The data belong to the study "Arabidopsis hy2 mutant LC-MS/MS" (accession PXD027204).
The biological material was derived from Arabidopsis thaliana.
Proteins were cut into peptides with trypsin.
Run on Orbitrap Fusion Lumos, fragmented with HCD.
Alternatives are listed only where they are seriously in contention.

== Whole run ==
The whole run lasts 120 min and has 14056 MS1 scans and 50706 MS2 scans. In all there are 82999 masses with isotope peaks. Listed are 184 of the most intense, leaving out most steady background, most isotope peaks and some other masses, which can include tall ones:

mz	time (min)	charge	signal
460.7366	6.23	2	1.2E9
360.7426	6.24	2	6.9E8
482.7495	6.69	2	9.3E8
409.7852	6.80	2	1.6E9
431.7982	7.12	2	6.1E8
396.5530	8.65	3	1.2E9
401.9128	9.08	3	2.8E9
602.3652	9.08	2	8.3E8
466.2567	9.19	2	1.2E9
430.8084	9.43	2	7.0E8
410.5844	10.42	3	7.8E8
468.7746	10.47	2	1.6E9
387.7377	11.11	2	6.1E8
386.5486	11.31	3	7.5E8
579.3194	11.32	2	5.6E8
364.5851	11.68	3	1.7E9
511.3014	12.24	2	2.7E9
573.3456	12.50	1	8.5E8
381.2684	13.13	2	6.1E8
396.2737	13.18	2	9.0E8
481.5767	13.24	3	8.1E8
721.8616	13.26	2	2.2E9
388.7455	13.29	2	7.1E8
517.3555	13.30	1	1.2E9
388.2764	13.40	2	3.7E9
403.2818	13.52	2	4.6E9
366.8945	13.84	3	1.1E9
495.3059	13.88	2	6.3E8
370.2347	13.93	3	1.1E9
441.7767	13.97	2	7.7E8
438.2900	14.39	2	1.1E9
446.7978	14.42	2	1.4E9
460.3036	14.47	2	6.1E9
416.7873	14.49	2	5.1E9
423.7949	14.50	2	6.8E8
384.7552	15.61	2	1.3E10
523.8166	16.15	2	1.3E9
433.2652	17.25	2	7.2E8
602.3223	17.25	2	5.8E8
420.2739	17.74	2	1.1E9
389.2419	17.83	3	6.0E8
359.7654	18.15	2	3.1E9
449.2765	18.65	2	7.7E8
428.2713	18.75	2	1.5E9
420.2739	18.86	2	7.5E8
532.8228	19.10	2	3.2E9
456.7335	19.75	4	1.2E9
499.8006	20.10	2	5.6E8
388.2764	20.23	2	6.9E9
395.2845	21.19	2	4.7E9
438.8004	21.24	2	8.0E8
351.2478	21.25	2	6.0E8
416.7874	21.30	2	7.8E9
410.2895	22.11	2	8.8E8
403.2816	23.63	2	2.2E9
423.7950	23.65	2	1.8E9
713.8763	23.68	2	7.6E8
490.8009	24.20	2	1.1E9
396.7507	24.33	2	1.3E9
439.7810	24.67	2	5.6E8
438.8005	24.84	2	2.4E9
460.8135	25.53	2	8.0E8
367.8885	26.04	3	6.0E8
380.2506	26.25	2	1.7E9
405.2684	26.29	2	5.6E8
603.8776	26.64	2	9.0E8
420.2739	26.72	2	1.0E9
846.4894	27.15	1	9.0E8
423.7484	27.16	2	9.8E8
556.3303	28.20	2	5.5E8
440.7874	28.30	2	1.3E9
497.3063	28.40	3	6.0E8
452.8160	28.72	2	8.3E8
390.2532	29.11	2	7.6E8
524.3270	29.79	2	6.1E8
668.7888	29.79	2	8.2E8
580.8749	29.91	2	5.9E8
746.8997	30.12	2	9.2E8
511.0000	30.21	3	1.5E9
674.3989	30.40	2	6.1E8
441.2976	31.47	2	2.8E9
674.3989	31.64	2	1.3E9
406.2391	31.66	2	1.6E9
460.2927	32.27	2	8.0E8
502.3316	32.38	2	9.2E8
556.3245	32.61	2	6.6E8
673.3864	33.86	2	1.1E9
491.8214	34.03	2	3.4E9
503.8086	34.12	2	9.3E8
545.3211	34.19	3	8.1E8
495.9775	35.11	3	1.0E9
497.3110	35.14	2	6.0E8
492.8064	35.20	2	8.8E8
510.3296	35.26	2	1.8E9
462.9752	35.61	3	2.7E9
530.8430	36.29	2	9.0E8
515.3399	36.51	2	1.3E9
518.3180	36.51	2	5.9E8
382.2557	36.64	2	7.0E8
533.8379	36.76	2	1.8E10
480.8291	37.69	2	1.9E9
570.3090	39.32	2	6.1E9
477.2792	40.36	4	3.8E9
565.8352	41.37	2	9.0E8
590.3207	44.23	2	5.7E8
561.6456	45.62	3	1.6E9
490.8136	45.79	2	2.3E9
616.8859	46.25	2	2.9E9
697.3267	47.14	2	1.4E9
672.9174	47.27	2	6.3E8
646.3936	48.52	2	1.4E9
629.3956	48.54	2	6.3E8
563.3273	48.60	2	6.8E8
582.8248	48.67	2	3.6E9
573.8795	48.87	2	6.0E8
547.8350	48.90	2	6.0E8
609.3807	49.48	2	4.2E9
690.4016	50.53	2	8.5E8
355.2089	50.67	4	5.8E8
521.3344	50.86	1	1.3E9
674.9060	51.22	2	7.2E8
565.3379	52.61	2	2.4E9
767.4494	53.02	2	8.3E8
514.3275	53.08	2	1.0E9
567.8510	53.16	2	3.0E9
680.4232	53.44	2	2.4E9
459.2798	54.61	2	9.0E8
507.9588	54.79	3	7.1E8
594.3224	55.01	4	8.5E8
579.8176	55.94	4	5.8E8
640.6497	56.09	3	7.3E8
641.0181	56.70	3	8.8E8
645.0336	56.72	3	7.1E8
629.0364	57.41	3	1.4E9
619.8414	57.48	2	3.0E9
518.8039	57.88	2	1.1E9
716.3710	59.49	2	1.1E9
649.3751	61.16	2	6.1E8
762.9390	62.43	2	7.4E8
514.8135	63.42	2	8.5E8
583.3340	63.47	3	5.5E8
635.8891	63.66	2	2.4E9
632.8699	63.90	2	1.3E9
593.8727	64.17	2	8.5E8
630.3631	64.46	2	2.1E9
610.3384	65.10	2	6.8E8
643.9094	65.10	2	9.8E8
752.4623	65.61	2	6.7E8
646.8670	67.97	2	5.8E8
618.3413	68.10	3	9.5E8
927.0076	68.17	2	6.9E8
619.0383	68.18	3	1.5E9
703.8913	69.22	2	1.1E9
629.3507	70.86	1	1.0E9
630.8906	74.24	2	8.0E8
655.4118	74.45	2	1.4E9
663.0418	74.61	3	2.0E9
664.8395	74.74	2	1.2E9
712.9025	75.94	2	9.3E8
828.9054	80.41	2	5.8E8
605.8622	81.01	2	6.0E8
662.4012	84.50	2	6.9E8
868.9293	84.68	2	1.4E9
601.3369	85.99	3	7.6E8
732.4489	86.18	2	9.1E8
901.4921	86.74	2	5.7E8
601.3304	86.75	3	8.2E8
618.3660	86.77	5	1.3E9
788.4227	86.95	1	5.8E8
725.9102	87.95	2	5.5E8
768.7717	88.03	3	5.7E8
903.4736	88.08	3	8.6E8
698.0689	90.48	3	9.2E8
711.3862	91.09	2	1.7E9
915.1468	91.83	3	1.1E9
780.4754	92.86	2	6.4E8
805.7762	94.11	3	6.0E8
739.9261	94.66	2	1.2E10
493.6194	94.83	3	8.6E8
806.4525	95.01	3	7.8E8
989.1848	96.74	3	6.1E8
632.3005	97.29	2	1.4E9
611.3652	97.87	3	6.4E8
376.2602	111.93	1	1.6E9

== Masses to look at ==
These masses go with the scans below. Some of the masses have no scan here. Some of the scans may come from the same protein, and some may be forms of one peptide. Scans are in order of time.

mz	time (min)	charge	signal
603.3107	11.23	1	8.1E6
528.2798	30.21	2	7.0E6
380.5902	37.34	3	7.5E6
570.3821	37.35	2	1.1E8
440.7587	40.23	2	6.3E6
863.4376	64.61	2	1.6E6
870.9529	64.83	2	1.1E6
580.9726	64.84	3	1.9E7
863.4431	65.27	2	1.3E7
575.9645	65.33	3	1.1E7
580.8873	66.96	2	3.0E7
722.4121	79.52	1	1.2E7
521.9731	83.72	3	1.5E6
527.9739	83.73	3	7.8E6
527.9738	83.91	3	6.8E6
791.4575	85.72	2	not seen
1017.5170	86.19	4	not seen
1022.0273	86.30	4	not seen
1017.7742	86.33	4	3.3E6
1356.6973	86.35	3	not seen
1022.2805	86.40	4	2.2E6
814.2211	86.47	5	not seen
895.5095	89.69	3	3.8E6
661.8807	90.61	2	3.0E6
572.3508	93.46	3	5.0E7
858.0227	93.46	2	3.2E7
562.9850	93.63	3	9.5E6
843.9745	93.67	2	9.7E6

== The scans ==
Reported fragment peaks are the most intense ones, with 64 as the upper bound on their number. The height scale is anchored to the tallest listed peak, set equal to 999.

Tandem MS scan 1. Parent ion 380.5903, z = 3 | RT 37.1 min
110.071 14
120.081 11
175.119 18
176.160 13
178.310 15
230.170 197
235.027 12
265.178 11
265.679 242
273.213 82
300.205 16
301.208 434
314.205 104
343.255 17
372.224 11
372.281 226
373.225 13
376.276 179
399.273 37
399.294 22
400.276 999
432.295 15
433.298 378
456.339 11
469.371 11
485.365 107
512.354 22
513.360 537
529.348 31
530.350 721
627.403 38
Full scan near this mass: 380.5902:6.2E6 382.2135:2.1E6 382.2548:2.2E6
Peaks accounted for: [(376.276, "y1"), (433.298, "y2"), (530.350, "y3"), (265.679, "y3++"), (627.403, "y4"), (314.205, "y4++"), (301.208, "b1"), (400.276, "b2"), (513.360, "b3"), (273.213, "a1"), (372.281, "a2"), (485.365, "a3"), (230.170, "whole tag")]
Potential peptides:
#1 (tmt)-AVIPPGK(tmt) - 98%
Protein: Photosystem II 22 kDa protein, chloroplastic (PSBS, Q9XF91)

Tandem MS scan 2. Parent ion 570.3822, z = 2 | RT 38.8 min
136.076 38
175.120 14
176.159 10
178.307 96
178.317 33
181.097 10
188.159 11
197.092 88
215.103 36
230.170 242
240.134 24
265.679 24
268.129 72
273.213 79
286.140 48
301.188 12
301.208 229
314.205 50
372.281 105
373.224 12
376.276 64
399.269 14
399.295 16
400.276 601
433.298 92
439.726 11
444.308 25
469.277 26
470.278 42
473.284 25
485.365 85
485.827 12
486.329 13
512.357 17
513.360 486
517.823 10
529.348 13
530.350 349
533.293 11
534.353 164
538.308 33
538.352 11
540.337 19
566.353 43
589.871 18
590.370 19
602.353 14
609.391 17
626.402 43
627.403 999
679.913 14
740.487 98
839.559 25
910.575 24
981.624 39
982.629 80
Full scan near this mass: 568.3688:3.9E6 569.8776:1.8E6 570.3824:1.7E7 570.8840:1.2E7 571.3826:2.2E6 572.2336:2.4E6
The same neutral mass as scan 1, at another charge, but 2 min later. Recurring here: that scan's b1, b2, b3, y1, y2, y3, y4 and y4++.
Peaks accounted for: [(376.276, "y1"), (433.298, "y2"), (530.350, "y3"), (627.403, "y4"), (314.205, "y4++"), (740.487, "y5"), (839.559, "y6"), (301.208, "b1"), (400.276, "b2"), (513.360, "b3"), (609.391, "y4-H2O"), (273.213, "a1"), (372.281, "a2"), (485.365, "a3"), (230.170, "whole tag")]
Potential peptides:
#1 (tmt)-AVIPPGK(tmt) - 99%
Protein: Photosystem II 22 kDa protein, chloroplastic (PSBS, Q9XF91)

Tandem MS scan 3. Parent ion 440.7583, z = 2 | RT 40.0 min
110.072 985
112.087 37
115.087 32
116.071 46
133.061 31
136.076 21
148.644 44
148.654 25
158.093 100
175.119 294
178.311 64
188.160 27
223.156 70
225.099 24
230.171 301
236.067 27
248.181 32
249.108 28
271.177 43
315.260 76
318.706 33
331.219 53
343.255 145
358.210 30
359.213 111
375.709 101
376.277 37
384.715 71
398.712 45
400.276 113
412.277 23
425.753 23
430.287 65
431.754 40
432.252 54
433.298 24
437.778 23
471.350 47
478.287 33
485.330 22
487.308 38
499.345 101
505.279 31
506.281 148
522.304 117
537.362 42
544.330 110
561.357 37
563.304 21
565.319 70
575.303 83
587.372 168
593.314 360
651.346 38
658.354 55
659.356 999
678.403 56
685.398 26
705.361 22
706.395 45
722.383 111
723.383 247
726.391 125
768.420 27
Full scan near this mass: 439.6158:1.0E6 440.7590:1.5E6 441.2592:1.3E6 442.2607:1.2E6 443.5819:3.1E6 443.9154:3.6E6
Peaks accounted for: none made
Potential peptides: no reliable match

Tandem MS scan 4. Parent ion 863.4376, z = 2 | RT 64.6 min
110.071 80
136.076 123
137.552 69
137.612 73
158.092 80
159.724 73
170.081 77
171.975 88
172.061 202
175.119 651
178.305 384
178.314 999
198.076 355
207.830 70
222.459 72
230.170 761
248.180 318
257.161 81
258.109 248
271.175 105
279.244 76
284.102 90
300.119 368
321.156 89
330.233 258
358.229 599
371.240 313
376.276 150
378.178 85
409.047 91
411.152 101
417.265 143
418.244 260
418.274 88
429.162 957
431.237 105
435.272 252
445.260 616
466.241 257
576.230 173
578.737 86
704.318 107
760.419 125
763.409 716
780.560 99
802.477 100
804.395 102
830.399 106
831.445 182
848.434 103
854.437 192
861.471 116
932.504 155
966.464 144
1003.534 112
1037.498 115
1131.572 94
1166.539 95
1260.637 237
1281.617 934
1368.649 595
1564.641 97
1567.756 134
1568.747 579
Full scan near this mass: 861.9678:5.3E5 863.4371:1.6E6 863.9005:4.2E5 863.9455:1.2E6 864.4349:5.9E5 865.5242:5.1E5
Peaks accounted for: [(175.119, "y1"), (466.241, "y4"), (966.464, "y9"), (1037.498, "y10"), (1281.617, "y12"), (1368.649, "y13"), (358.229, "b1"), (445.260, "b2"), (760.419, "b5"), (861.471, "b6"), (932.504, "b7"), (1003.534, "b8"), (1260.637, "b10"), (158.092, "y1-NH3"), (321.156, "y2-NH3"), (378.178, "y3-NH3"), (330.233, "a1"), (417.265, "a2"), (854.437, "p-H2O++"), (258.109, "int. EAG"), (136.076, "imm Y"), (230.170, "whole tag")]
Potential peptides:
#1 (tmt)-QSPFATAAQEAGYR - 90%
Protein: Probable protein phosphatase 2C 80 (At5g66720, Q9LVQ8)

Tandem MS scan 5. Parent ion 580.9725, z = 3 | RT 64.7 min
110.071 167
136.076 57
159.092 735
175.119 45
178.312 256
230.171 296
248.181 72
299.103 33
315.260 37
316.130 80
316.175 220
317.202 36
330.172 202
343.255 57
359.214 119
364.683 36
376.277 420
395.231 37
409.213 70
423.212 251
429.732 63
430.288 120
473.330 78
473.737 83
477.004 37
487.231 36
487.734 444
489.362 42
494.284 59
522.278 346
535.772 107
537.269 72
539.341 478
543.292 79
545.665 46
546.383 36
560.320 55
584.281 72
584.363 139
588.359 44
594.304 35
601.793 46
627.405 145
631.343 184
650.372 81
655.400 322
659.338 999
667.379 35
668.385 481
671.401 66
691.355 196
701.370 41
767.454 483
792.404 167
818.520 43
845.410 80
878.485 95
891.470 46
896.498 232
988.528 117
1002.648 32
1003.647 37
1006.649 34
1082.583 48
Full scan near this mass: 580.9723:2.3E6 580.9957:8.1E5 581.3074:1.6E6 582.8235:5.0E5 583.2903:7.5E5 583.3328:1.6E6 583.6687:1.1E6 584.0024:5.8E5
Peaks accounted for: [(376.277, "y1"), (539.341, "y2"), (668.385, "y3"), (767.454, "y4"), (896.498, "y5"), (1082.583, "y6"), (359.214, "b1"), (522.278, "b2"), (659.338, "b3"), (330.172, "b3++"), (423.212, "b4++"), (487.734, "b5++"), (537.269, "b6++"), (601.793, "b7++"), (650.372, "y3-H2O"), (878.485, "y5-H2O"), (494.284, "a2"), (631.343, "a3"), (316.130, "int. WE"), (110.071, "imm H"), (136.076, "imm Y"), (159.092, "imm W"), (230.171, "whole tag")]
Potential peptides:
#1 (tmt)-EYHWEVEYK(tmt) - 99%
Protein: L-ascorbate oxidase (AN1_LOCUS22906, A0A654G353)
Probable co-eluting peptide: (tmt)-SIPGAPPVTPAGSFGR, 3+, precursor 580.66. Ions: y1 175.119, b2 430.288, b4 584.363, y6 594.304, b5 655.400, y7 691.355, y8 792.404, y9 891.470, y10 988.528

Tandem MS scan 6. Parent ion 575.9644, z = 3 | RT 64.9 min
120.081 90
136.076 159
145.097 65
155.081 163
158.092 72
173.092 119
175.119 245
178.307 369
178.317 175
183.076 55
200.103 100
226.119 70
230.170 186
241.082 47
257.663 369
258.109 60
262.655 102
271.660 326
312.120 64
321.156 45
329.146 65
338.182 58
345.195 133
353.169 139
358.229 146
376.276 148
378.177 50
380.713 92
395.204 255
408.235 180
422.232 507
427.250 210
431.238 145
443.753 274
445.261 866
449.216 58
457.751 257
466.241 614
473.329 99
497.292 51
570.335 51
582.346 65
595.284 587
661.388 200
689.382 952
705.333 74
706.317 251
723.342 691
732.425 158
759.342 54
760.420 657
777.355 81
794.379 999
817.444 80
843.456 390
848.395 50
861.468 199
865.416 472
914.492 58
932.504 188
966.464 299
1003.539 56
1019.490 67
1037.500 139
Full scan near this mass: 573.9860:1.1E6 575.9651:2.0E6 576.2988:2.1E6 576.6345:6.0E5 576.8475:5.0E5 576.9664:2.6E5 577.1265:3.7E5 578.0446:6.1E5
Same neutral mass as scan 4, in a different charge state and at about the same time. Shared peaks include scan 4's b5, b6, b7, b8, y1, y4, y9 and y10.
Peaks accounted for: [(175.119, "y1"), (338.182, "y2"), (395.204, "y3"), (466.241, "y4"), (595.284, "y5"), (723.342, "y6"), (794.379, "y7"), (865.416, "y8"), (966.464, "y9"), (1037.500, "y10"), (358.229, "b1"), (445.261, "b2"), (689.382, "b4"), (760.420, "b5"), (861.468, "b6"), (932.504, "b7"), (1003.539, "b8"), (158.092, "y1-NH3"), (321.156, "y2-NH3"), (378.177, "y3-NH3"), (449.216, "y4-NH3"), (705.333, "y6-H2O"), (706.317, "y6-NH3"), (353.169, "y6-H2O++"), (777.355, "y7-NH3"), (848.395, "y8-NH3"), (1019.490, "y10-H2O"), (427.250, "b2-H2O"), (843.456, "b6-H2O"), (914.492, "b7-H2O"), (661.388, "a4"), (732.425, "a5"), (145.097, "int. AT-CO"), (155.081, "int. AT-H2O"), (173.092, "int. AT"), (200.103, "int. AQ"), (258.109, "int. QE"), (329.146, "int. AQE"), (120.081, "imm F"), (136.076, "imm Y"), (230.170, "whole tag")]
Potential peptides:
#1 (tmt)-QSPFATAAQEAGYR - 99%
Protein: Probable protein phosphatase 2C 80 (At5g66720, Q9LVQ8)

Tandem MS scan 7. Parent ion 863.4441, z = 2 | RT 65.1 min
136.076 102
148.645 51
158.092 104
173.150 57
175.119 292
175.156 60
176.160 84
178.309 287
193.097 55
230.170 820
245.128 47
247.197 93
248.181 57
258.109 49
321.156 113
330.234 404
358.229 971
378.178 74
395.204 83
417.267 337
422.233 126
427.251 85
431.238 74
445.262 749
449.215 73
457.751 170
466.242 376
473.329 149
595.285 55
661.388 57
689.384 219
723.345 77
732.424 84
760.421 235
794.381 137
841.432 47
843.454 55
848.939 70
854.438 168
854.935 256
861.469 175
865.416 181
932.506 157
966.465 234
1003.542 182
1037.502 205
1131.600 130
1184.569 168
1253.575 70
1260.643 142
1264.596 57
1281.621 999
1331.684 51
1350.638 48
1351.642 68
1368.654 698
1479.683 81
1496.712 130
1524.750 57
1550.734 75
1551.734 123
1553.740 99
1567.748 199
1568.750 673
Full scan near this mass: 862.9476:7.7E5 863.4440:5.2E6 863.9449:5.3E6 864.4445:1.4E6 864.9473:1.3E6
Same neutral mass as scan 6, in a different charge state and at about the same time. Recurring here: scan 6's y3, y4, y5, y6, y7, y8, y9 and y10.
Peaks accounted for: [(175.119, "y1"), (395.204, "y3"), (466.242, "y4"), (595.285, "y5"), (723.345, "y6"), (794.381, "y7"), (865.416, "y8"), (966.465, "y9"), (1037.502, "y10"), (1184.569, "y11"), (1281.621, "y12"), (1368.654, "y13"), (358.229, "b1"), (445.262, "b2"), (689.384, "b4"), (760.421, "b5"), (861.469, "b6"), (932.506, "b7"), (1003.542, "b8"), (1131.600, "b9"), (1260.643, "b10"), (1331.684, "b11"), (158.092, "y1-NH3"), (321.156, "y2-NH3"), (378.178, "y3-NH3"), (449.215, "y4-NH3"), (1264.596, "y12-NH3"), (1350.638, "y13-H2O"), (1351.642, "y13-NH3"), (427.251, "b2-H2O"), (843.454, "b6-H2O"), (330.234, "a1"), (417.267, "a2"), (661.388, "a4"), (732.424, "a5"), (854.438, "p-H2O++"), (854.935, "p-NH3++"), (245.128, "int. PF"), (258.109, "int. QE"), (136.076, "imm Y"), (230.170, "whole tag")]
Potential peptides:
#1 (tmt)-QSPFATAAQEAGYR - 99%
Protein: Probable protein phosphatase 2C 80 (At5g66720, Q9LVQ8)

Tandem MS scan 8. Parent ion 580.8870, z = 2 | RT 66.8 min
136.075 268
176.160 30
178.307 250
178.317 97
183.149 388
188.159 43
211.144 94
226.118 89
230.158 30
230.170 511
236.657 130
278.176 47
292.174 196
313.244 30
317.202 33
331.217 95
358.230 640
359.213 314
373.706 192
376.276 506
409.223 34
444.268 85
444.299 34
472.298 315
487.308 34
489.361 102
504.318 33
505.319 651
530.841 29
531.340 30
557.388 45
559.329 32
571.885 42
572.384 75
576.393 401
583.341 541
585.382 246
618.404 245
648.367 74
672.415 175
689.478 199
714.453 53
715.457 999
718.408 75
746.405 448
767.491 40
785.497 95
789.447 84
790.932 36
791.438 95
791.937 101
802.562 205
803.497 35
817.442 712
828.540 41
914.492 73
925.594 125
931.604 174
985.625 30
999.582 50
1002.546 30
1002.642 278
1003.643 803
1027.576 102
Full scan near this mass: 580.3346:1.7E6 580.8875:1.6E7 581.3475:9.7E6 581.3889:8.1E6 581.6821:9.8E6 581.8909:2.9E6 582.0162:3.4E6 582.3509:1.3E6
Peaks accounted for: none made
Potential peptides: no reliable match
Part of the spectrum fits: (tmt)-QPQYAPLPIEK(tmt), 3+, precursor 581.35. Ions: y1 376.276, y2 505.319, b3 583.341, y3 618.404, y4 715.457, b4 746.405, b5 817.442, y5 828.540, b6 914.492, y6 925.594, b7 1027.576

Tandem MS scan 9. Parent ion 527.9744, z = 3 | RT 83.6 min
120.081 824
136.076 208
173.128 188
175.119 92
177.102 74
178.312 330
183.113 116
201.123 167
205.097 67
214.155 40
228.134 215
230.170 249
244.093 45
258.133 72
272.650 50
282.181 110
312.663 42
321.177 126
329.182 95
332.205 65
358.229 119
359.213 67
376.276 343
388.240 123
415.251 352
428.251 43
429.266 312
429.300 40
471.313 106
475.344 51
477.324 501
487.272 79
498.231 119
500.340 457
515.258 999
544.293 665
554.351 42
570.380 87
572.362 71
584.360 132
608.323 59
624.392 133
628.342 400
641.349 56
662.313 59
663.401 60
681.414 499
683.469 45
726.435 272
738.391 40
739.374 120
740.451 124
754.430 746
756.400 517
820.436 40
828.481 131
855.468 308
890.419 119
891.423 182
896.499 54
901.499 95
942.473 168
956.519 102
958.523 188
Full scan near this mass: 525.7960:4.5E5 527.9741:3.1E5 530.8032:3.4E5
Peaks accounted for: [(376.276, "y1"), (477.324, "y2"), (624.392, "y3"), (681.414, "y4"), (828.481, "y5"), (359.213, "b1"), (487.272, "b2"), (544.293, "b3"), (641.349, "b4"), (754.430, "b5"), (901.499, "b6"), (958.523, "b7"), (663.401, "y4-H2O"), (332.205, "y4-H2O++"), (726.435, "a5"), (120.081, "imm F"), (230.170, "whole tag")]
Potential peptides:
#1 (tmt)-EQGPLFGFTK(tmt) - 99%
Protein: Photosystem II 22 kDa protein, chloroplastic (PSBS, Q9XF91)

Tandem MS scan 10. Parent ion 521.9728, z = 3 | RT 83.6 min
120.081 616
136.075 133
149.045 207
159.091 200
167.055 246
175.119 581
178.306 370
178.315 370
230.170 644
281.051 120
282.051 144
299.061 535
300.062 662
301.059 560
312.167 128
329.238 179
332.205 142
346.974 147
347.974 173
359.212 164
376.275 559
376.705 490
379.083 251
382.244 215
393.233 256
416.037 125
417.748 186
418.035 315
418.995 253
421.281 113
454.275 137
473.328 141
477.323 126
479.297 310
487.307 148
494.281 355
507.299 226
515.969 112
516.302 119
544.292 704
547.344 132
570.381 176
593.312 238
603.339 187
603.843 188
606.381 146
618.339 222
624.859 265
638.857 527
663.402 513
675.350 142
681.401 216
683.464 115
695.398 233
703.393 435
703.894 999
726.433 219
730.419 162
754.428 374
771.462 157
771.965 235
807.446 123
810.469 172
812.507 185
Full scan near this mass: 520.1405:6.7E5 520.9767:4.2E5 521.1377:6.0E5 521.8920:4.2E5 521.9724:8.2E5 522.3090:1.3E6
Peaks accounted for: none made
Potential peptides: unidentified

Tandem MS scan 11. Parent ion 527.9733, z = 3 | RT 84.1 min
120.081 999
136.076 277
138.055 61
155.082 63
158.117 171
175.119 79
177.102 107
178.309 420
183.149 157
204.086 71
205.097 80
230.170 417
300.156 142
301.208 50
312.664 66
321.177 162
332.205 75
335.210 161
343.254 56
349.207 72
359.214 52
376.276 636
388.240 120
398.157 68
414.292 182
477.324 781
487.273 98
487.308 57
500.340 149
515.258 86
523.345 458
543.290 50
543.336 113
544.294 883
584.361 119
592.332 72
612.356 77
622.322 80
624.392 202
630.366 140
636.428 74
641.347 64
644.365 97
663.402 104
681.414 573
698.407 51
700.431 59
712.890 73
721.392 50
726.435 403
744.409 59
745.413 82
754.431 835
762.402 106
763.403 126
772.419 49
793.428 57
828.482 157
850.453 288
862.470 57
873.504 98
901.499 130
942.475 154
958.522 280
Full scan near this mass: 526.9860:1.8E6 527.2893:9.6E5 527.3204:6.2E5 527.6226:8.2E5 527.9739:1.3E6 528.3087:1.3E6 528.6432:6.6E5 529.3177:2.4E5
The same precursor as scan 9. The peaks in common include that scan's b5, b6, b7, y1, y2, y3, y4 and y5.
Peaks accounted for: [(376.276, "y1"), (477.324, "y2"), (624.392, "y3"), (681.414, "y4"), (828.482, "y5"), (612.356, "y9++"), (359.214, "b1"), (487.273, "b2"), (544.294, "b3"), (641.347, "b4"), (754.431, "b5"), (901.499, "b6"), (958.522, "b7"), (663.402, "y4-H2O"), (332.205, "y4-H2O++"), (726.435, "a5"), (873.504, "a6"), (155.082, "int. GP"), (177.102, "int. FG-CO"), (205.097, "int. FG"), (120.081, "imm F"), (230.170, "whole tag")]
Potential peptides:
#1 (tmt)-EQGPLFGFTK(tmt) - 99%
Protein: Photosystem II 22 kDa protein, chloroplastic (PSBS, Q9XF91)

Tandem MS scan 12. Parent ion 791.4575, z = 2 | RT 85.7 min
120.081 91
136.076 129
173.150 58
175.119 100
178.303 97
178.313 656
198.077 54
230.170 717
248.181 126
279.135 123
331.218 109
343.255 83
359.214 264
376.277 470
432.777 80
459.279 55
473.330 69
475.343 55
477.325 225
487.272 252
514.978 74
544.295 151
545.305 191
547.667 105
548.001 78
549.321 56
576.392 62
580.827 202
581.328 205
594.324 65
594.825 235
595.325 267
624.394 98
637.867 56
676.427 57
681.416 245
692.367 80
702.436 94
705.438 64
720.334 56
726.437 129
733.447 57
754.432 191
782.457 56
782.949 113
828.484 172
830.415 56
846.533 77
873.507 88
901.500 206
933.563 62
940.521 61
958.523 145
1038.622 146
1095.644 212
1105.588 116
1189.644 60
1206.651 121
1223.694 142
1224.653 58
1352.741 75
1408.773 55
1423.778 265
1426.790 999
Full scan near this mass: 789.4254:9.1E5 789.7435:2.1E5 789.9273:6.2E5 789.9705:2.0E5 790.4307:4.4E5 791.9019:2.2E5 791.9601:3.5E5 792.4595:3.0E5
Same neutral mass as scan 9, in a different charge state, but 2 min later. Shared peaks include that scan's b5, b6, b7, y1, y2, y3, y4 and y5.
Peaks accounted for: [(376.277, "y1"), (477.325, "y2"), (624.394, "y3"), (681.416, "y4"), (828.484, "y5"), (1038.622, "y7"), (1095.644, "y8"), (1223.694, "y9"), (359.214, "b1"), (487.272, "b2"), (544.295, "b3"), (754.432, "b5"), (901.500, "b6"), (958.523, "b7"), (1105.588, "b8"), (331.218, "a1"), (459.279, "a2"), (726.437, "a5"), (873.507, "a6"), (782.457, "p-H2O++"), (782.949, "p-NH3++"), (120.081, "imm F"), (230.170, "whole tag")]
Potential peptides:
#1 (tmt)-EQGPLFGFTK(tmt) - 99%
Protein: Photosystem II 22 kDa protein, chloroplastic (PSBS, Q9XF91)

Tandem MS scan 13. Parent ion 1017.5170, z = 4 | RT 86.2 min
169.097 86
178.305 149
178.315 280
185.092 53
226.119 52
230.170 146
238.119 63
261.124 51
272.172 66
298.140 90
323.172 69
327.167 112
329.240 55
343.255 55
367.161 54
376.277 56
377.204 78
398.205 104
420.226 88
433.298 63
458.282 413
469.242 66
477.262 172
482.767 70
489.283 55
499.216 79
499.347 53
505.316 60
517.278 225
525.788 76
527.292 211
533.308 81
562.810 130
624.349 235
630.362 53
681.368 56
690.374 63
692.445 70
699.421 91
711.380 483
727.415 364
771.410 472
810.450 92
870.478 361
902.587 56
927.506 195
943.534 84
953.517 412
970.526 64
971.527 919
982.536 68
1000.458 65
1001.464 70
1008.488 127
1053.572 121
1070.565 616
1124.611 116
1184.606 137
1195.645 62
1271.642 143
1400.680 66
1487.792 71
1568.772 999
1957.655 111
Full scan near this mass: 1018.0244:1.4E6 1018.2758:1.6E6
Peaks accounted for: [(272.172, "y2"), (527.292, "y5"), (624.349, "y6"), (711.380, "y7"), (810.450, "y8"), (1070.565, "y10"), (1184.606, "y11"), (1271.642, "y12"), (1400.680, "y13"), (1568.772, "y15"), (343.255, "b1"), (458.282, "b2"), (771.410, "b5"), (870.478, "b6"), (971.527, "b7"), (1487.792, "b12"), (953.517, "b7-H2O"), (943.534, "a7"), (169.097, "int. PA"), (185.092, "int. SP"), (226.119, "int. PQ"), (261.124, "int. PY"), (298.140, "int. PAE"), (323.172, "int. PPQ"), (327.167, "int. PTGA"), (398.205, "int. PTGAA"), (420.226, "int. PPPQ"), (469.242, "int. PTGAAA"), (499.216, "int. PAESN"), (517.278, "int. PPPPQ"), (533.308, "int. PPQPI"), (630.362, "int. PPPQPI"), (230.170, "whole tag")]
Potential peptides:
#1 (tmt)-LDPTDVTPPPPQPIPTGAAATTMPAESNPYVSPSPAPR - 90%
Protein: GEM-like protein 1 (FIP1, Q9SE96)

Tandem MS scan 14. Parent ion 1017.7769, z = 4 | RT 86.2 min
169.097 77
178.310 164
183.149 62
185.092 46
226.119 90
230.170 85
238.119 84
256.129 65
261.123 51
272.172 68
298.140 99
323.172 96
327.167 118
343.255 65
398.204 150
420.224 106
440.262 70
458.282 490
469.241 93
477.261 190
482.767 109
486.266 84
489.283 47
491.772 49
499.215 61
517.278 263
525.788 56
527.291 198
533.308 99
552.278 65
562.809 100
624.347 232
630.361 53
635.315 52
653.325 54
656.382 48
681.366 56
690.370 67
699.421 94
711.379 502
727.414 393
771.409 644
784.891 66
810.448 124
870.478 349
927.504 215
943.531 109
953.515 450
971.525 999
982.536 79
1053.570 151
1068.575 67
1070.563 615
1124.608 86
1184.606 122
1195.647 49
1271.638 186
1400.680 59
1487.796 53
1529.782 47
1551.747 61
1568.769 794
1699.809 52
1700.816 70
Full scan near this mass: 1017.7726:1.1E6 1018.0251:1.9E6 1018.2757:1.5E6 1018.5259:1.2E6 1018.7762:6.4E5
Peaks accounted for: [(272.172, "y2"), (440.262, "y4"), (527.291, "y5"), (624.347, "y6"), (711.379, "y7"), (810.448, "y8"), (1070.563, "y10"), (1184.606, "y11"), (1271.638, "y12"), (1400.680, "y13"), (1568.769, "y15"), (784.891, "y15++"), (1699.809, "y16"), (343.255, "b1"), (458.282, "b2"), (656.382, "b4"), (771.409, "b5"), (870.478, "b6"), (971.525, "b7"), (1068.575, "b8"), (1487.796, "b12"), (1551.747, "y15-NH3"), (953.515, "b7-H2O"), (943.531, "a7"), (169.097, "int. PA"), (185.092, "int. SP"), (226.119, "int. PQ"), (238.119, "int. PTG-H2O"), (256.129, "int. PTG"), (261.123, "int. PY"), (298.140, "int. PAE"), (323.172, "int. PPQ"), (327.167, "int. PTGA"), (398.204, "int. PTGAA"), (420.224, "int. PPPQ"), (469.241, "int. PTGAAA"), (499.215, "int. PAESN"), (517.278, "int. PPPPQ"), (533.308, "int. PPQPI"), (630.361, "int. PPPQPI"), (230.170, "whole tag"), (1700.816, "y16 isotope")]
Potential peptides:
#1 (tmt)-LDPTDVTPPPPQPIPTGAAATTMPAESNPYVSPSPAPR as its M+1 isotope - 99%
Protein: GEM-like protein 1 (FIP1, Q9SE96)

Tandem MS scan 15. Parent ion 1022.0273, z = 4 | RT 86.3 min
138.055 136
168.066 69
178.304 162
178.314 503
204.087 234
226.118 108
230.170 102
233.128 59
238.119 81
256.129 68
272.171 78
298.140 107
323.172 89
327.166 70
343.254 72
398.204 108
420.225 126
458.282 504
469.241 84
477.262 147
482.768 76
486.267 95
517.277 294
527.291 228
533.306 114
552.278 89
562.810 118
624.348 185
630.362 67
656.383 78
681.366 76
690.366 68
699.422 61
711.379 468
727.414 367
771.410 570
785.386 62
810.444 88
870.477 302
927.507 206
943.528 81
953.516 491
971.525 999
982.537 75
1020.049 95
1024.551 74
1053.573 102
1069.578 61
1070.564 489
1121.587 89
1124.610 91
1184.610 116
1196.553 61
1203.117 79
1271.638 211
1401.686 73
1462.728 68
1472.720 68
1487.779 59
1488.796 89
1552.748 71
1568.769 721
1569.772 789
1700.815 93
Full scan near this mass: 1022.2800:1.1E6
Peaks accounted for: [(272.171, "y2"), (527.291, "y5"), (624.348, "y6"), (711.379, "y7"), (810.444, "y8"), (1070.564, "y10"), (1184.610, "y11"), (1271.638, "y12"), (1568.769, "y15"), (343.254, "b1"), (458.282, "b2"), (656.383, "b4"), (771.410, "b5"), (870.477, "b6"), (971.525, "b7"), (953.516, "b7-H2O"), (943.528, "a7"), (226.118, "int. PQ"), (238.119, "int. PTG-H2O"), (256.129, "int. PTG"), (298.140, "int. PAE"), (323.172, "int. PPQ"), (327.166, "int. PTGA"), (398.204, "int. PTGAA"), (420.225, "int. PPPQ"), (469.241, "int. PTGAAA"), (517.277, "int. PPPPQ"), (533.306, "int. PPQPI"), (630.362, "int. PPPQPI"), (230.170, "whole tag"), (1569.772, "y15 isotope")]
Potential peptides:
#1 (tmt)-LDPTDVTPPPPQPIPTGAAATTM(ox)PAESNPYVSPSPAPR as its M+2 isotope - 75%
Protein: GEM-like protein 1 (FIP1, Q9SE96), if the peptide is right

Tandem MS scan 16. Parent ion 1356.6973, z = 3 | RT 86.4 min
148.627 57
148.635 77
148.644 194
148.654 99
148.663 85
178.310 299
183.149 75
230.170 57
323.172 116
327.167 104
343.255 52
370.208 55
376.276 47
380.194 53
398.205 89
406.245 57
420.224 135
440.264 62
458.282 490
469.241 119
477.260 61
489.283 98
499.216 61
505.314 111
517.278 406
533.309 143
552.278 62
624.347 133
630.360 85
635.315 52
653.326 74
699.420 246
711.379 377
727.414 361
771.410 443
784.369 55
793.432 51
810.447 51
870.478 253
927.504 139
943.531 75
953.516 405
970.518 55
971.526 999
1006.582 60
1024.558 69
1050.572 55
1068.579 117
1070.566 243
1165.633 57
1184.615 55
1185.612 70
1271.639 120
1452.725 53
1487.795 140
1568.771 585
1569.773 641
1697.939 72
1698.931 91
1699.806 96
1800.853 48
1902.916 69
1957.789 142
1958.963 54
Peaks accounted for: [(440.264, "y4"), (624.347, "y6"), (711.379, "y7"), (810.447, "y8"), (1070.566, "y10"), (1184.615, "y11"), (1271.639, "y12"), (1568.771, "y15"), (1699.806, "y16"), (1800.853, "y17"), (343.255, "b1"), (458.282, "b2"), (771.410, "b5"), (870.478, "b6"), (971.526, "b7"), (1068.579, "b8"), (1165.633, "b9"), (1487.795, "b12"), (1697.939, "b14"), (953.516, "b7-H2O"), (1050.572, "b8-H2O"), (943.531, "a7"), (323.172, "int. PPQ"), (327.167, "int. PTGA"), (398.205, "int. PTGAA"), (420.224, "int. PPPQ"), (469.241, "int. PTGAAA"), (499.216, "int. PAESN"), (517.278, "int. PPPPQ"), (533.309, "int. PPQPI"), (630.360, "int. PPPQPI"), (230.170, "whole tag"), (1185.612, "y11 isotope"), (1569.773, "y15 isotope"), (1698.931, "b14 isotope")]
Potential peptides:
#1 (tmt)-LDPTDVTPPPPQPIPTGAAATTMPAESNPYVSPSPAPR as its M+1 isotope - 99%
Protein: GEM-like protein 1 (FIP1, Q9SE96)

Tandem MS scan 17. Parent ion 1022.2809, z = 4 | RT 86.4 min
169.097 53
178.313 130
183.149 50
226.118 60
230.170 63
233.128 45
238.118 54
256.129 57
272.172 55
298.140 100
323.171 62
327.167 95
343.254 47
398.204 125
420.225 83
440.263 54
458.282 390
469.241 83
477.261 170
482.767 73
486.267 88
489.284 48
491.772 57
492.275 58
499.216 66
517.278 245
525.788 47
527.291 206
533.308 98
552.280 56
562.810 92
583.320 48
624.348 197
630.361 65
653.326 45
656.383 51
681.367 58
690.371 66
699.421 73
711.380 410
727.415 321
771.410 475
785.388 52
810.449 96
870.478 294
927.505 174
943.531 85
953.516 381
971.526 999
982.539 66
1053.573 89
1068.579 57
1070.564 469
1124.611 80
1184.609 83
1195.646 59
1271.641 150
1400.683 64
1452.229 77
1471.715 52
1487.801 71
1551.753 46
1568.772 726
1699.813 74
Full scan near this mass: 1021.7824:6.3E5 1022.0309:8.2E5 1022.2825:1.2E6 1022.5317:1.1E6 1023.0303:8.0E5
Peaks accounted for: [(272.172, "y2"), (440.263, "y4"), (527.291, "y5"), (624.348, "y6"), (711.380, "y7"), (810.449, "y8"), (1070.564, "y10"), (1184.609, "y11"), (1271.641, "y12"), (1400.683, "y13"), (1471.715, "y14"), (1568.772, "y15"), (343.254, "b1"), (458.282, "b2"), (656.383, "b4"), (771.410, "b5"), (870.478, "b6"), (971.526, "b7"), (1068.579, "b8"), (1487.801, "b12"), (1551.753, "y15-NH3"), (953.516, "b7-H2O"), (943.531, "a7"), (169.097, "int. PA"), (226.118, "int. PQ"), (238.118, "int. PTG-H2O"), (256.129, "int. PTG"), (298.140, "int. PAE"), (323.171, "int. PPQ"), (327.167, "int. PTGA"), (398.204, "int. PTGAA"), (420.225, "int. PPPQ"), (469.241, "int. PTGAAA"), (499.216, "int. PAESN"), (517.278, "int. PPPPQ"), (533.308, "int. PPQPI"), (630.361, "int. PPPQPI"), (230.170, "whole tag")]
Potential peptides:
#1 (tmt)-LDPTDVTPPPPQPIPTGAAATTM(ox)PAESNPYVSPSPAPR as its M+3 isotope - 55%
#2 (tmt)-LDPTDVTPPPPQP(ox)IPTGAAATTMPAESNPYVSPSPAPR as its M+3 isotope - 15%
#3 (tmt)-LDPTDVTPPPPQPIP(ox)TGAAATTMPAESNPYVSPSPAPR as its M+3 isotope - 15%
These differ only in where the modification sits.
Protein: GEM-like protein 1 (FIP1, Q9SE96)

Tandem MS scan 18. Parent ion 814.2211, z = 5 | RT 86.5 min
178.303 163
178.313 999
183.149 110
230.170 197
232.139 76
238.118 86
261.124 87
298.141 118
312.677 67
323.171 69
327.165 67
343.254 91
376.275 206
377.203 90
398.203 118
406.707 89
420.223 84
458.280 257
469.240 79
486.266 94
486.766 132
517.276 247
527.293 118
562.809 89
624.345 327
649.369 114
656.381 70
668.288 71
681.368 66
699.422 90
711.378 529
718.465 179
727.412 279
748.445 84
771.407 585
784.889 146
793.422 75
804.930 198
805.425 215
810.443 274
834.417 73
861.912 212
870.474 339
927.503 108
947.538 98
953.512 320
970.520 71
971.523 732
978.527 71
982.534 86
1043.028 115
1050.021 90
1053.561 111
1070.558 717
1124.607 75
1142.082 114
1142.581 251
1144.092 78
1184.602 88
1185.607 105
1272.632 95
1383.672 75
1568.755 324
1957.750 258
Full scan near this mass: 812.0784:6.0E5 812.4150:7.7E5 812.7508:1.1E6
Same neutral mass as scan 13, at another charge and at about the same time. Recurring here: that scan's b7, y5, y6, y7, y8, y10, y11 and y15.
Peaks accounted for: [(527.293, "y5"), (624.345, "y6"), (312.677, "y6++"), (711.378, "y7"), (810.443, "y8"), (1070.558, "y10"), (1184.602, "y11"), (1568.755, "y15"), (784.889, "y15++"), (343.254, "b1"), (458.280, "b2"), (656.381, "b4"), (771.407, "b5"), (870.474, "b6"), (971.523, "b7"), (793.422, "y8-NH3"), (953.512, "b7-H2O"), (261.124, "int. PY"), (298.141, "int. PAE"), (323.171, "int. PPQ"), (327.165, "int. PTGA"), (398.203, "int. PTGAA"), (420.223, "int. PPPQ"), (469.240, "int. PTGAAA"), (517.276, "int. PPPPQ"), (230.170, "whole tag"), (1185.607, "y11 isotope")]
Potential peptides:
#1 (tmt)-LDPTDVTPPPPQPIPTGAAATTMPAESNPYVSPSPAPR - 90%
Protein: GEM-like protein 1 (FIP1, Q9SE96)

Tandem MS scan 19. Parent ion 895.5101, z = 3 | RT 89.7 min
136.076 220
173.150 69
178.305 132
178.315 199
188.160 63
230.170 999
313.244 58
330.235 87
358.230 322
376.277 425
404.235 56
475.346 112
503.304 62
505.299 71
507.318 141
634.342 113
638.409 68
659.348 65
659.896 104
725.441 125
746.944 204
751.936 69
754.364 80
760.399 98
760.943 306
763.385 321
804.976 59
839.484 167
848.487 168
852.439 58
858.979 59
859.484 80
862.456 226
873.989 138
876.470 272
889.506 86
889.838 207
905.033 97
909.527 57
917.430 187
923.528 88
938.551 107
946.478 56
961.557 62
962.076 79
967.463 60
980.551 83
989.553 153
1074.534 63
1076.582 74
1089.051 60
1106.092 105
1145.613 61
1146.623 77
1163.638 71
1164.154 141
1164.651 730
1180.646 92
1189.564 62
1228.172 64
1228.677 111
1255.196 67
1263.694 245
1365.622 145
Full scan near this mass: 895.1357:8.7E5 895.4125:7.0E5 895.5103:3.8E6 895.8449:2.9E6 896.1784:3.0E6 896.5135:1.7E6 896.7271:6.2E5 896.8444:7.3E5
Peaks accounted for: [(376.277, "y1"), (475.346, "y2"), (638.409, "y3"), (725.441, "y4"), (839.484, "y5"), (938.551, "y6"), (1164.651, "y8"), (804.976, "y10++"), (848.487, "y11++"), (905.033, "y12++"), (1164.154, "y16++"), (358.230, "b1"), (505.299, "b2"), (634.342, "b3"), (763.385, "b4"), (876.470, "b5"), (989.553, "b6"), (1076.582, "b7"), (760.943, "b9++"), (873.989, "b11++"), (923.528, "b12++"), (980.551, "b13++"), (1145.613, "b8-H2O"), (751.936, "b9-H2O++"), (330.235, "a1"), (961.557, "a6"), (889.506, "p-H2O+++"), (889.838, "p-NH3+++"), (136.076, "imm Y"), (230.170, "whole tag"), (1146.623, "b8-H2O isotope")]
Potential peptides:
#1 (tmt)-QFEEILSSK(tmt)PEVNSYVK(tmt) - 99%
Protein: Dienelactone hydrolase domain-containing protein (At3g23600, A0A654FBX6)
Probable co-eluting peptide: (tmt)-SSVLMDVK(tmt)PWDDETDMK(tmt), 3+, precursor 895.14. Ions: b2 404.235, b3 503.304, y2 507.318, y5 852.439, b6 862.456, y6 967.463, y9 1365.622

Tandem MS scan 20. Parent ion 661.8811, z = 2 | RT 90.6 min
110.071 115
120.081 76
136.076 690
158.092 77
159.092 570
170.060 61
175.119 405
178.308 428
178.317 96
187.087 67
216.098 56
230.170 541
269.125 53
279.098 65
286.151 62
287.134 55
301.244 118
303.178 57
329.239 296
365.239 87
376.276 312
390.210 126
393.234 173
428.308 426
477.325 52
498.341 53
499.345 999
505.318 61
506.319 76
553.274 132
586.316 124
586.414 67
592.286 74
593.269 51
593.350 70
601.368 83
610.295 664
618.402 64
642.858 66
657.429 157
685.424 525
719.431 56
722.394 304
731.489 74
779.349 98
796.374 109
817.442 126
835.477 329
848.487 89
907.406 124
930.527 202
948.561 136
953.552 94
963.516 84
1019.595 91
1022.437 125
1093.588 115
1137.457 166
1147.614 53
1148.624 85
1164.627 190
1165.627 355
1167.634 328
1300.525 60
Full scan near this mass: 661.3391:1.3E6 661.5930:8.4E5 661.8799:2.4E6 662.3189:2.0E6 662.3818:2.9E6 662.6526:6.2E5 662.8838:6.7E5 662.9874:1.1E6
Peaks accounted for: [(175.119, "y1"), (601.368, "y5"), (817.442, "y7"), (930.527, "y8"), (393.234, "b1"), (506.319, "b2"), (593.350, "b3"), (722.394, "b4"), (835.477, "b5"), (948.561, "b6"), (1019.595, "b7"), (158.092, "y1-NH3"), (286.151, "y2-H2O"), (287.134, "y2-NH3"), (365.239, "a1"), (136.076, "imm Y"), (230.170, "whole tag")]
Potential peptides:
#1 (tmt)-YLSELLAER - 99%
Protein: KH domain-containing protein At4g26480 (At4g26480, Q0WLR1) (or a close relative)

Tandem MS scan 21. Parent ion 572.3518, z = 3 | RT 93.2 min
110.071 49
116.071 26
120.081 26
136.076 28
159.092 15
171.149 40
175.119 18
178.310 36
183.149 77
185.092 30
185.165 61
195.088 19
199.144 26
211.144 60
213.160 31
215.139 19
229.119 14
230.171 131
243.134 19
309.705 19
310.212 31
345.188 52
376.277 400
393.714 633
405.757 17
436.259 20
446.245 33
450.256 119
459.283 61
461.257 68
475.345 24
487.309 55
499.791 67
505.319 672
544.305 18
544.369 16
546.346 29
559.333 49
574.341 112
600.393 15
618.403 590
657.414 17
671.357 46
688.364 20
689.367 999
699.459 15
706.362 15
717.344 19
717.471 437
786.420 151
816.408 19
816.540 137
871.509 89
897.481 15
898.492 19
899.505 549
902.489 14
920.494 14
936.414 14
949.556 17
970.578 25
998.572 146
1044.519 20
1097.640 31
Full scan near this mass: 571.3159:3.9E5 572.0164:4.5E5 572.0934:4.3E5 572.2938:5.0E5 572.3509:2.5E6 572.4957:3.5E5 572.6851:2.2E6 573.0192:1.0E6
Peaks accounted for: [(376.277, "y1"), (505.319, "y2"), (618.403, "y3"), (309.705, "y3++"), (717.471, "y4"), (816.540, "y5"), (461.257, "b3"), (574.341, "b4"), (689.367, "b5"), (786.420, "b6"), (899.505, "b7"), (998.572, "b8"), (1097.640, "b9"), (487.309, "y2-H2O"), (600.393, "y3-H2O"), (699.459, "y4-H2O"), (671.357, "b5-H2O"), (546.346, "a4"), (871.509, "a7"), (970.578, "a8"), (171.149, "int. VV-CO"), (183.149, "int. PL-CO"), (185.165, "int. LV-CO"), (199.144, "int. VV"), (211.144, "int. PL"), (213.160, "int. LV"), (215.139, "int. LE-CO"), (229.119, "int. ID"), (243.134, "int. LE"), (310.212, "int. PLV"), (230.171, "whole tag")]
Potential peptides:
#1 (tmt)-GSSIDPLVVLEK(tmt) - 99%
Protein: Probable protein phosphatase 2C 80 (At5g66720, Q9LVQ8)

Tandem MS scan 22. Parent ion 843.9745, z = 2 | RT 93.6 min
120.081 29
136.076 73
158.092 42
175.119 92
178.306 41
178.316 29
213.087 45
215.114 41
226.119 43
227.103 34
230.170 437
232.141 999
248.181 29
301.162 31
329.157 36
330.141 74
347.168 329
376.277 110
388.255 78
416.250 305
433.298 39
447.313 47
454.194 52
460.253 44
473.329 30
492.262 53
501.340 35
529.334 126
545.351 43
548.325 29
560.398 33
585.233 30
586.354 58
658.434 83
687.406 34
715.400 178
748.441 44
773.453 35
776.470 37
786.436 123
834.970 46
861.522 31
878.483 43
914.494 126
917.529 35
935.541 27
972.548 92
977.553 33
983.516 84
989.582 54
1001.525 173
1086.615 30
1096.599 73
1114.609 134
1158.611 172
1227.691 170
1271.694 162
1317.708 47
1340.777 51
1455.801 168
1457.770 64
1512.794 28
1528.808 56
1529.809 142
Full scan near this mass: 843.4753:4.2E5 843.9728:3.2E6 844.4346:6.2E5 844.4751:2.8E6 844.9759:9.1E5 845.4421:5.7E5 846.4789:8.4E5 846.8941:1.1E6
Peaks accounted for: [(175.119, "y1"), (232.141, "y2"), (347.168, "y3"), (460.253, "y4"), (773.453, "y7"), (972.548, "y9"), (1158.611, "y11"), (1271.694, "y12"), (416.250, "b1"), (529.334, "b2"), (586.354, "b3"), (715.400, "b4"), (786.436, "b5"), (914.494, "b6"), (1001.525, "b7"), (1114.609, "b8"), (1227.691, "b9"), (1340.777, "b10"), (1455.801, "b11"), (158.092, "y1-NH3"), (215.114, "y2-NH3"), (329.157, "y3-H2O"), (330.141, "y3-NH3"), (983.516, "b7-H2O"), (1096.599, "b8-H2O"), (388.255, "a1"), (501.340, "a2"), (687.406, "a4"), (1086.615, "a8"), (834.970, "p-H2O++"), (230.170, "whole tag")]
Potential peptides:
#1 (tmt)-WIGEAQSILIN(deam)GR - 99%
Protein: L-ascorbate oxidase (AN1_LOCUS22906, A0A654G353)

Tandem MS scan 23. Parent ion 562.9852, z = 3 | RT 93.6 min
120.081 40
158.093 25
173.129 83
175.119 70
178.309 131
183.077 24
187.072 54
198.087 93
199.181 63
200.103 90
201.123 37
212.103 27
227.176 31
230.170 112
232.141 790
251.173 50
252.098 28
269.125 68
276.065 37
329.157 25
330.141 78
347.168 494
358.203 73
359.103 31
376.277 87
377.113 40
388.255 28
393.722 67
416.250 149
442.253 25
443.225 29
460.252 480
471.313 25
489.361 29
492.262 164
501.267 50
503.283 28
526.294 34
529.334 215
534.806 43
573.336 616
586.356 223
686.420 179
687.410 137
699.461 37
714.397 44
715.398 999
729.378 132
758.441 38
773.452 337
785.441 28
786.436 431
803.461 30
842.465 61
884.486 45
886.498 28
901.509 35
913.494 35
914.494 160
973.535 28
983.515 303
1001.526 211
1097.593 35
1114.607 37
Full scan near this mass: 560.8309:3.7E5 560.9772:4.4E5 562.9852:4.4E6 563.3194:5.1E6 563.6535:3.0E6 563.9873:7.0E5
Same neutral mass as scan 22, in a different charge state and at about the same time. Shared peaks include scan 22's b6, b7, b8, y1, y2, y3, y4 and y7.
Peaks accounted for: [(175.119, "y1"), (232.141, "y2"), (347.168, "y3"), (460.252, "y4"), (573.336, "y5"), (686.420, "y6"), (773.452, "y7"), (901.509, "y8"), (416.250, "b1"), (529.334, "b2"), (586.356, "b3"), (715.398, "b4"), (786.436, "b5"), (914.494, "b6"), (1001.526, "b7"), (1114.607, "b8"), (158.093, "y1-NH3"), (329.157, "y3-H2O"), (330.141, "y3-NH3"), (443.225, "y4-NH3"), (884.486, "y8-NH3"), (442.253, "y8-H2O++"), (983.515, "b7-H2O"), (1097.593, "b8-NH3"), (388.255, "a1"), (758.441, "a5"), (886.498, "a6"), (973.535, "a7"), (173.129, "int. SI-CO"), (187.072, "int. GE"), (199.181, "int. IL-CO"), (200.103, "int. AQ"), (201.123, "int. SI"), (227.176, "int. IL"), (230.170, "whole tag")]
Potential peptides:
#1 (tmt)-WIGEAQSILIN(deam)GR - 99%
Protein: L-ascorbate oxidase (AN1_LOCUS22906, A0A654G353)

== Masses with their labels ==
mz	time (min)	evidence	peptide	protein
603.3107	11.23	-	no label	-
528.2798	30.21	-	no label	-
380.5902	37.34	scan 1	(tmt)-AVIPPGK(tmt)	PSBS
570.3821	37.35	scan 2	(tmt)-AVIPPGK(tmt)	PSBS
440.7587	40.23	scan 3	no label	-
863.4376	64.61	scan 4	(tmt)-QSPFATAAQEAGYR	At5g66720
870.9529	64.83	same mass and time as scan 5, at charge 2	(tmt)-EYHWEVEYK(tmt)	L-ascorbate oxidase (A0A654G353)
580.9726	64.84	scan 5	(tmt)-EYHWEVEYK(tmt)	L-ascorbate oxidase (A0A654G353)
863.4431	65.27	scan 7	(tmt)-QSPFATAAQEAGYR	At5g66720
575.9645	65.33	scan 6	(tmt)-QSPFATAAQEAGYR	At5g66720
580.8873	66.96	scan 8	no label	-
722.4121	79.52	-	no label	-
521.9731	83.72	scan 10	no label	-
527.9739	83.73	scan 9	(tmt)-EQGPLFGFTK(tmt)	PSBS
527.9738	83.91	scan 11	(tmt)-EQGPLFGFTK(tmt)	PSBS
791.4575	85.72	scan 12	(tmt)-EQGPLFGFTK(tmt)	PSBS
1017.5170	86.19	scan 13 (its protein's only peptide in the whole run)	(tmt)-LDPTDVTPPPPQPIPTGAAATTMPAESNPYVSPSPAPR	FIP1 (rests on one peptide)
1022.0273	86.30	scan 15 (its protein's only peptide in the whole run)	(tmt)-LDPTDVTPPPPQPIPTGAAATTM(ox)PAESNPYVSPSPAPR as its M+2 isotope (uncertain)	FIP1, if the peptide is right (rests on one peptide)
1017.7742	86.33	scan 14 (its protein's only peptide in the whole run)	(tmt)-LDPTDVTPPPPQPIPTGAAATTMPAESNPYVSPSPAPR as its M+1 isotope	FIP1 (rests on one peptide)
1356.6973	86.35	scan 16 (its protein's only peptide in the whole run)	(tmt)-LDPTDVTPPPPQPIPTGAAATTMPAESNPYVSPSPAPR as its M+1 isotope	FIP1 (rests on one peptide)
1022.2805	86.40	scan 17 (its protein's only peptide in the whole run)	(tmt)-LDPTDVTPPPPQPIPTGAAATTM(ox)PAESNPYVSPSPAPR as its M+3 isotope (site uncertain)	FIP1 (rests on one peptide)
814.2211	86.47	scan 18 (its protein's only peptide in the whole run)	(tmt)-LDPTDVTPPPPQPIPTGAAATTMPAESNPYVSPSPAPR	FIP1 (rests on one peptide)
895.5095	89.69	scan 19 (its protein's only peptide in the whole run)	(tmt)-QFEEILSSK(tmt)PEVNSYVK(tmt)	Dienelactone hydrolase domain-containing protein (A0A654FBX6) (rests on one peptide)
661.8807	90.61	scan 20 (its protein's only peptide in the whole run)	(tmt)-YLSELLAER	At4g26480 (or a close relative) (rests on one peptide)
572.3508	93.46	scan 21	(tmt)-GSSIDPLVVLEK(tmt)	At5g66720
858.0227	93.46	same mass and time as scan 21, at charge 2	(tmt)-GSSIDPLVVLEK(tmt)	At5g66720
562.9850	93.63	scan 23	(tmt)-WIGEAQSILIN(deam)GR	L-ascorbate oxidase (A0A654G353)
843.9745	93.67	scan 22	(tmt)-WIGEAQSILIN(deam)GR	L-ascorbate oxidase (A0A654G353)

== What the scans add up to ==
- Scans 1, 2, 9, 11 and 12: 2 peptides of Photosystem II 22 kDa protein, chloroplastic (PSBS, Q9XF91). These scans cover residues 166-172 and 182-191 of its 265 residues.
- Scans 4, 6, 7 and 21: 2 peptides of Probable protein phosphatase 2C 80 (At5g66720, Q9LVQ8). These scans cover residues 237-248 and 382-395 of its 414 residues.
- Scans 5, 22 and 23: 2 peptides of L-ascorbate oxidase (AN1_LOCUS22906, A0A654G353). These scans cover residues 41-49 and 199-211 of its 590 residues.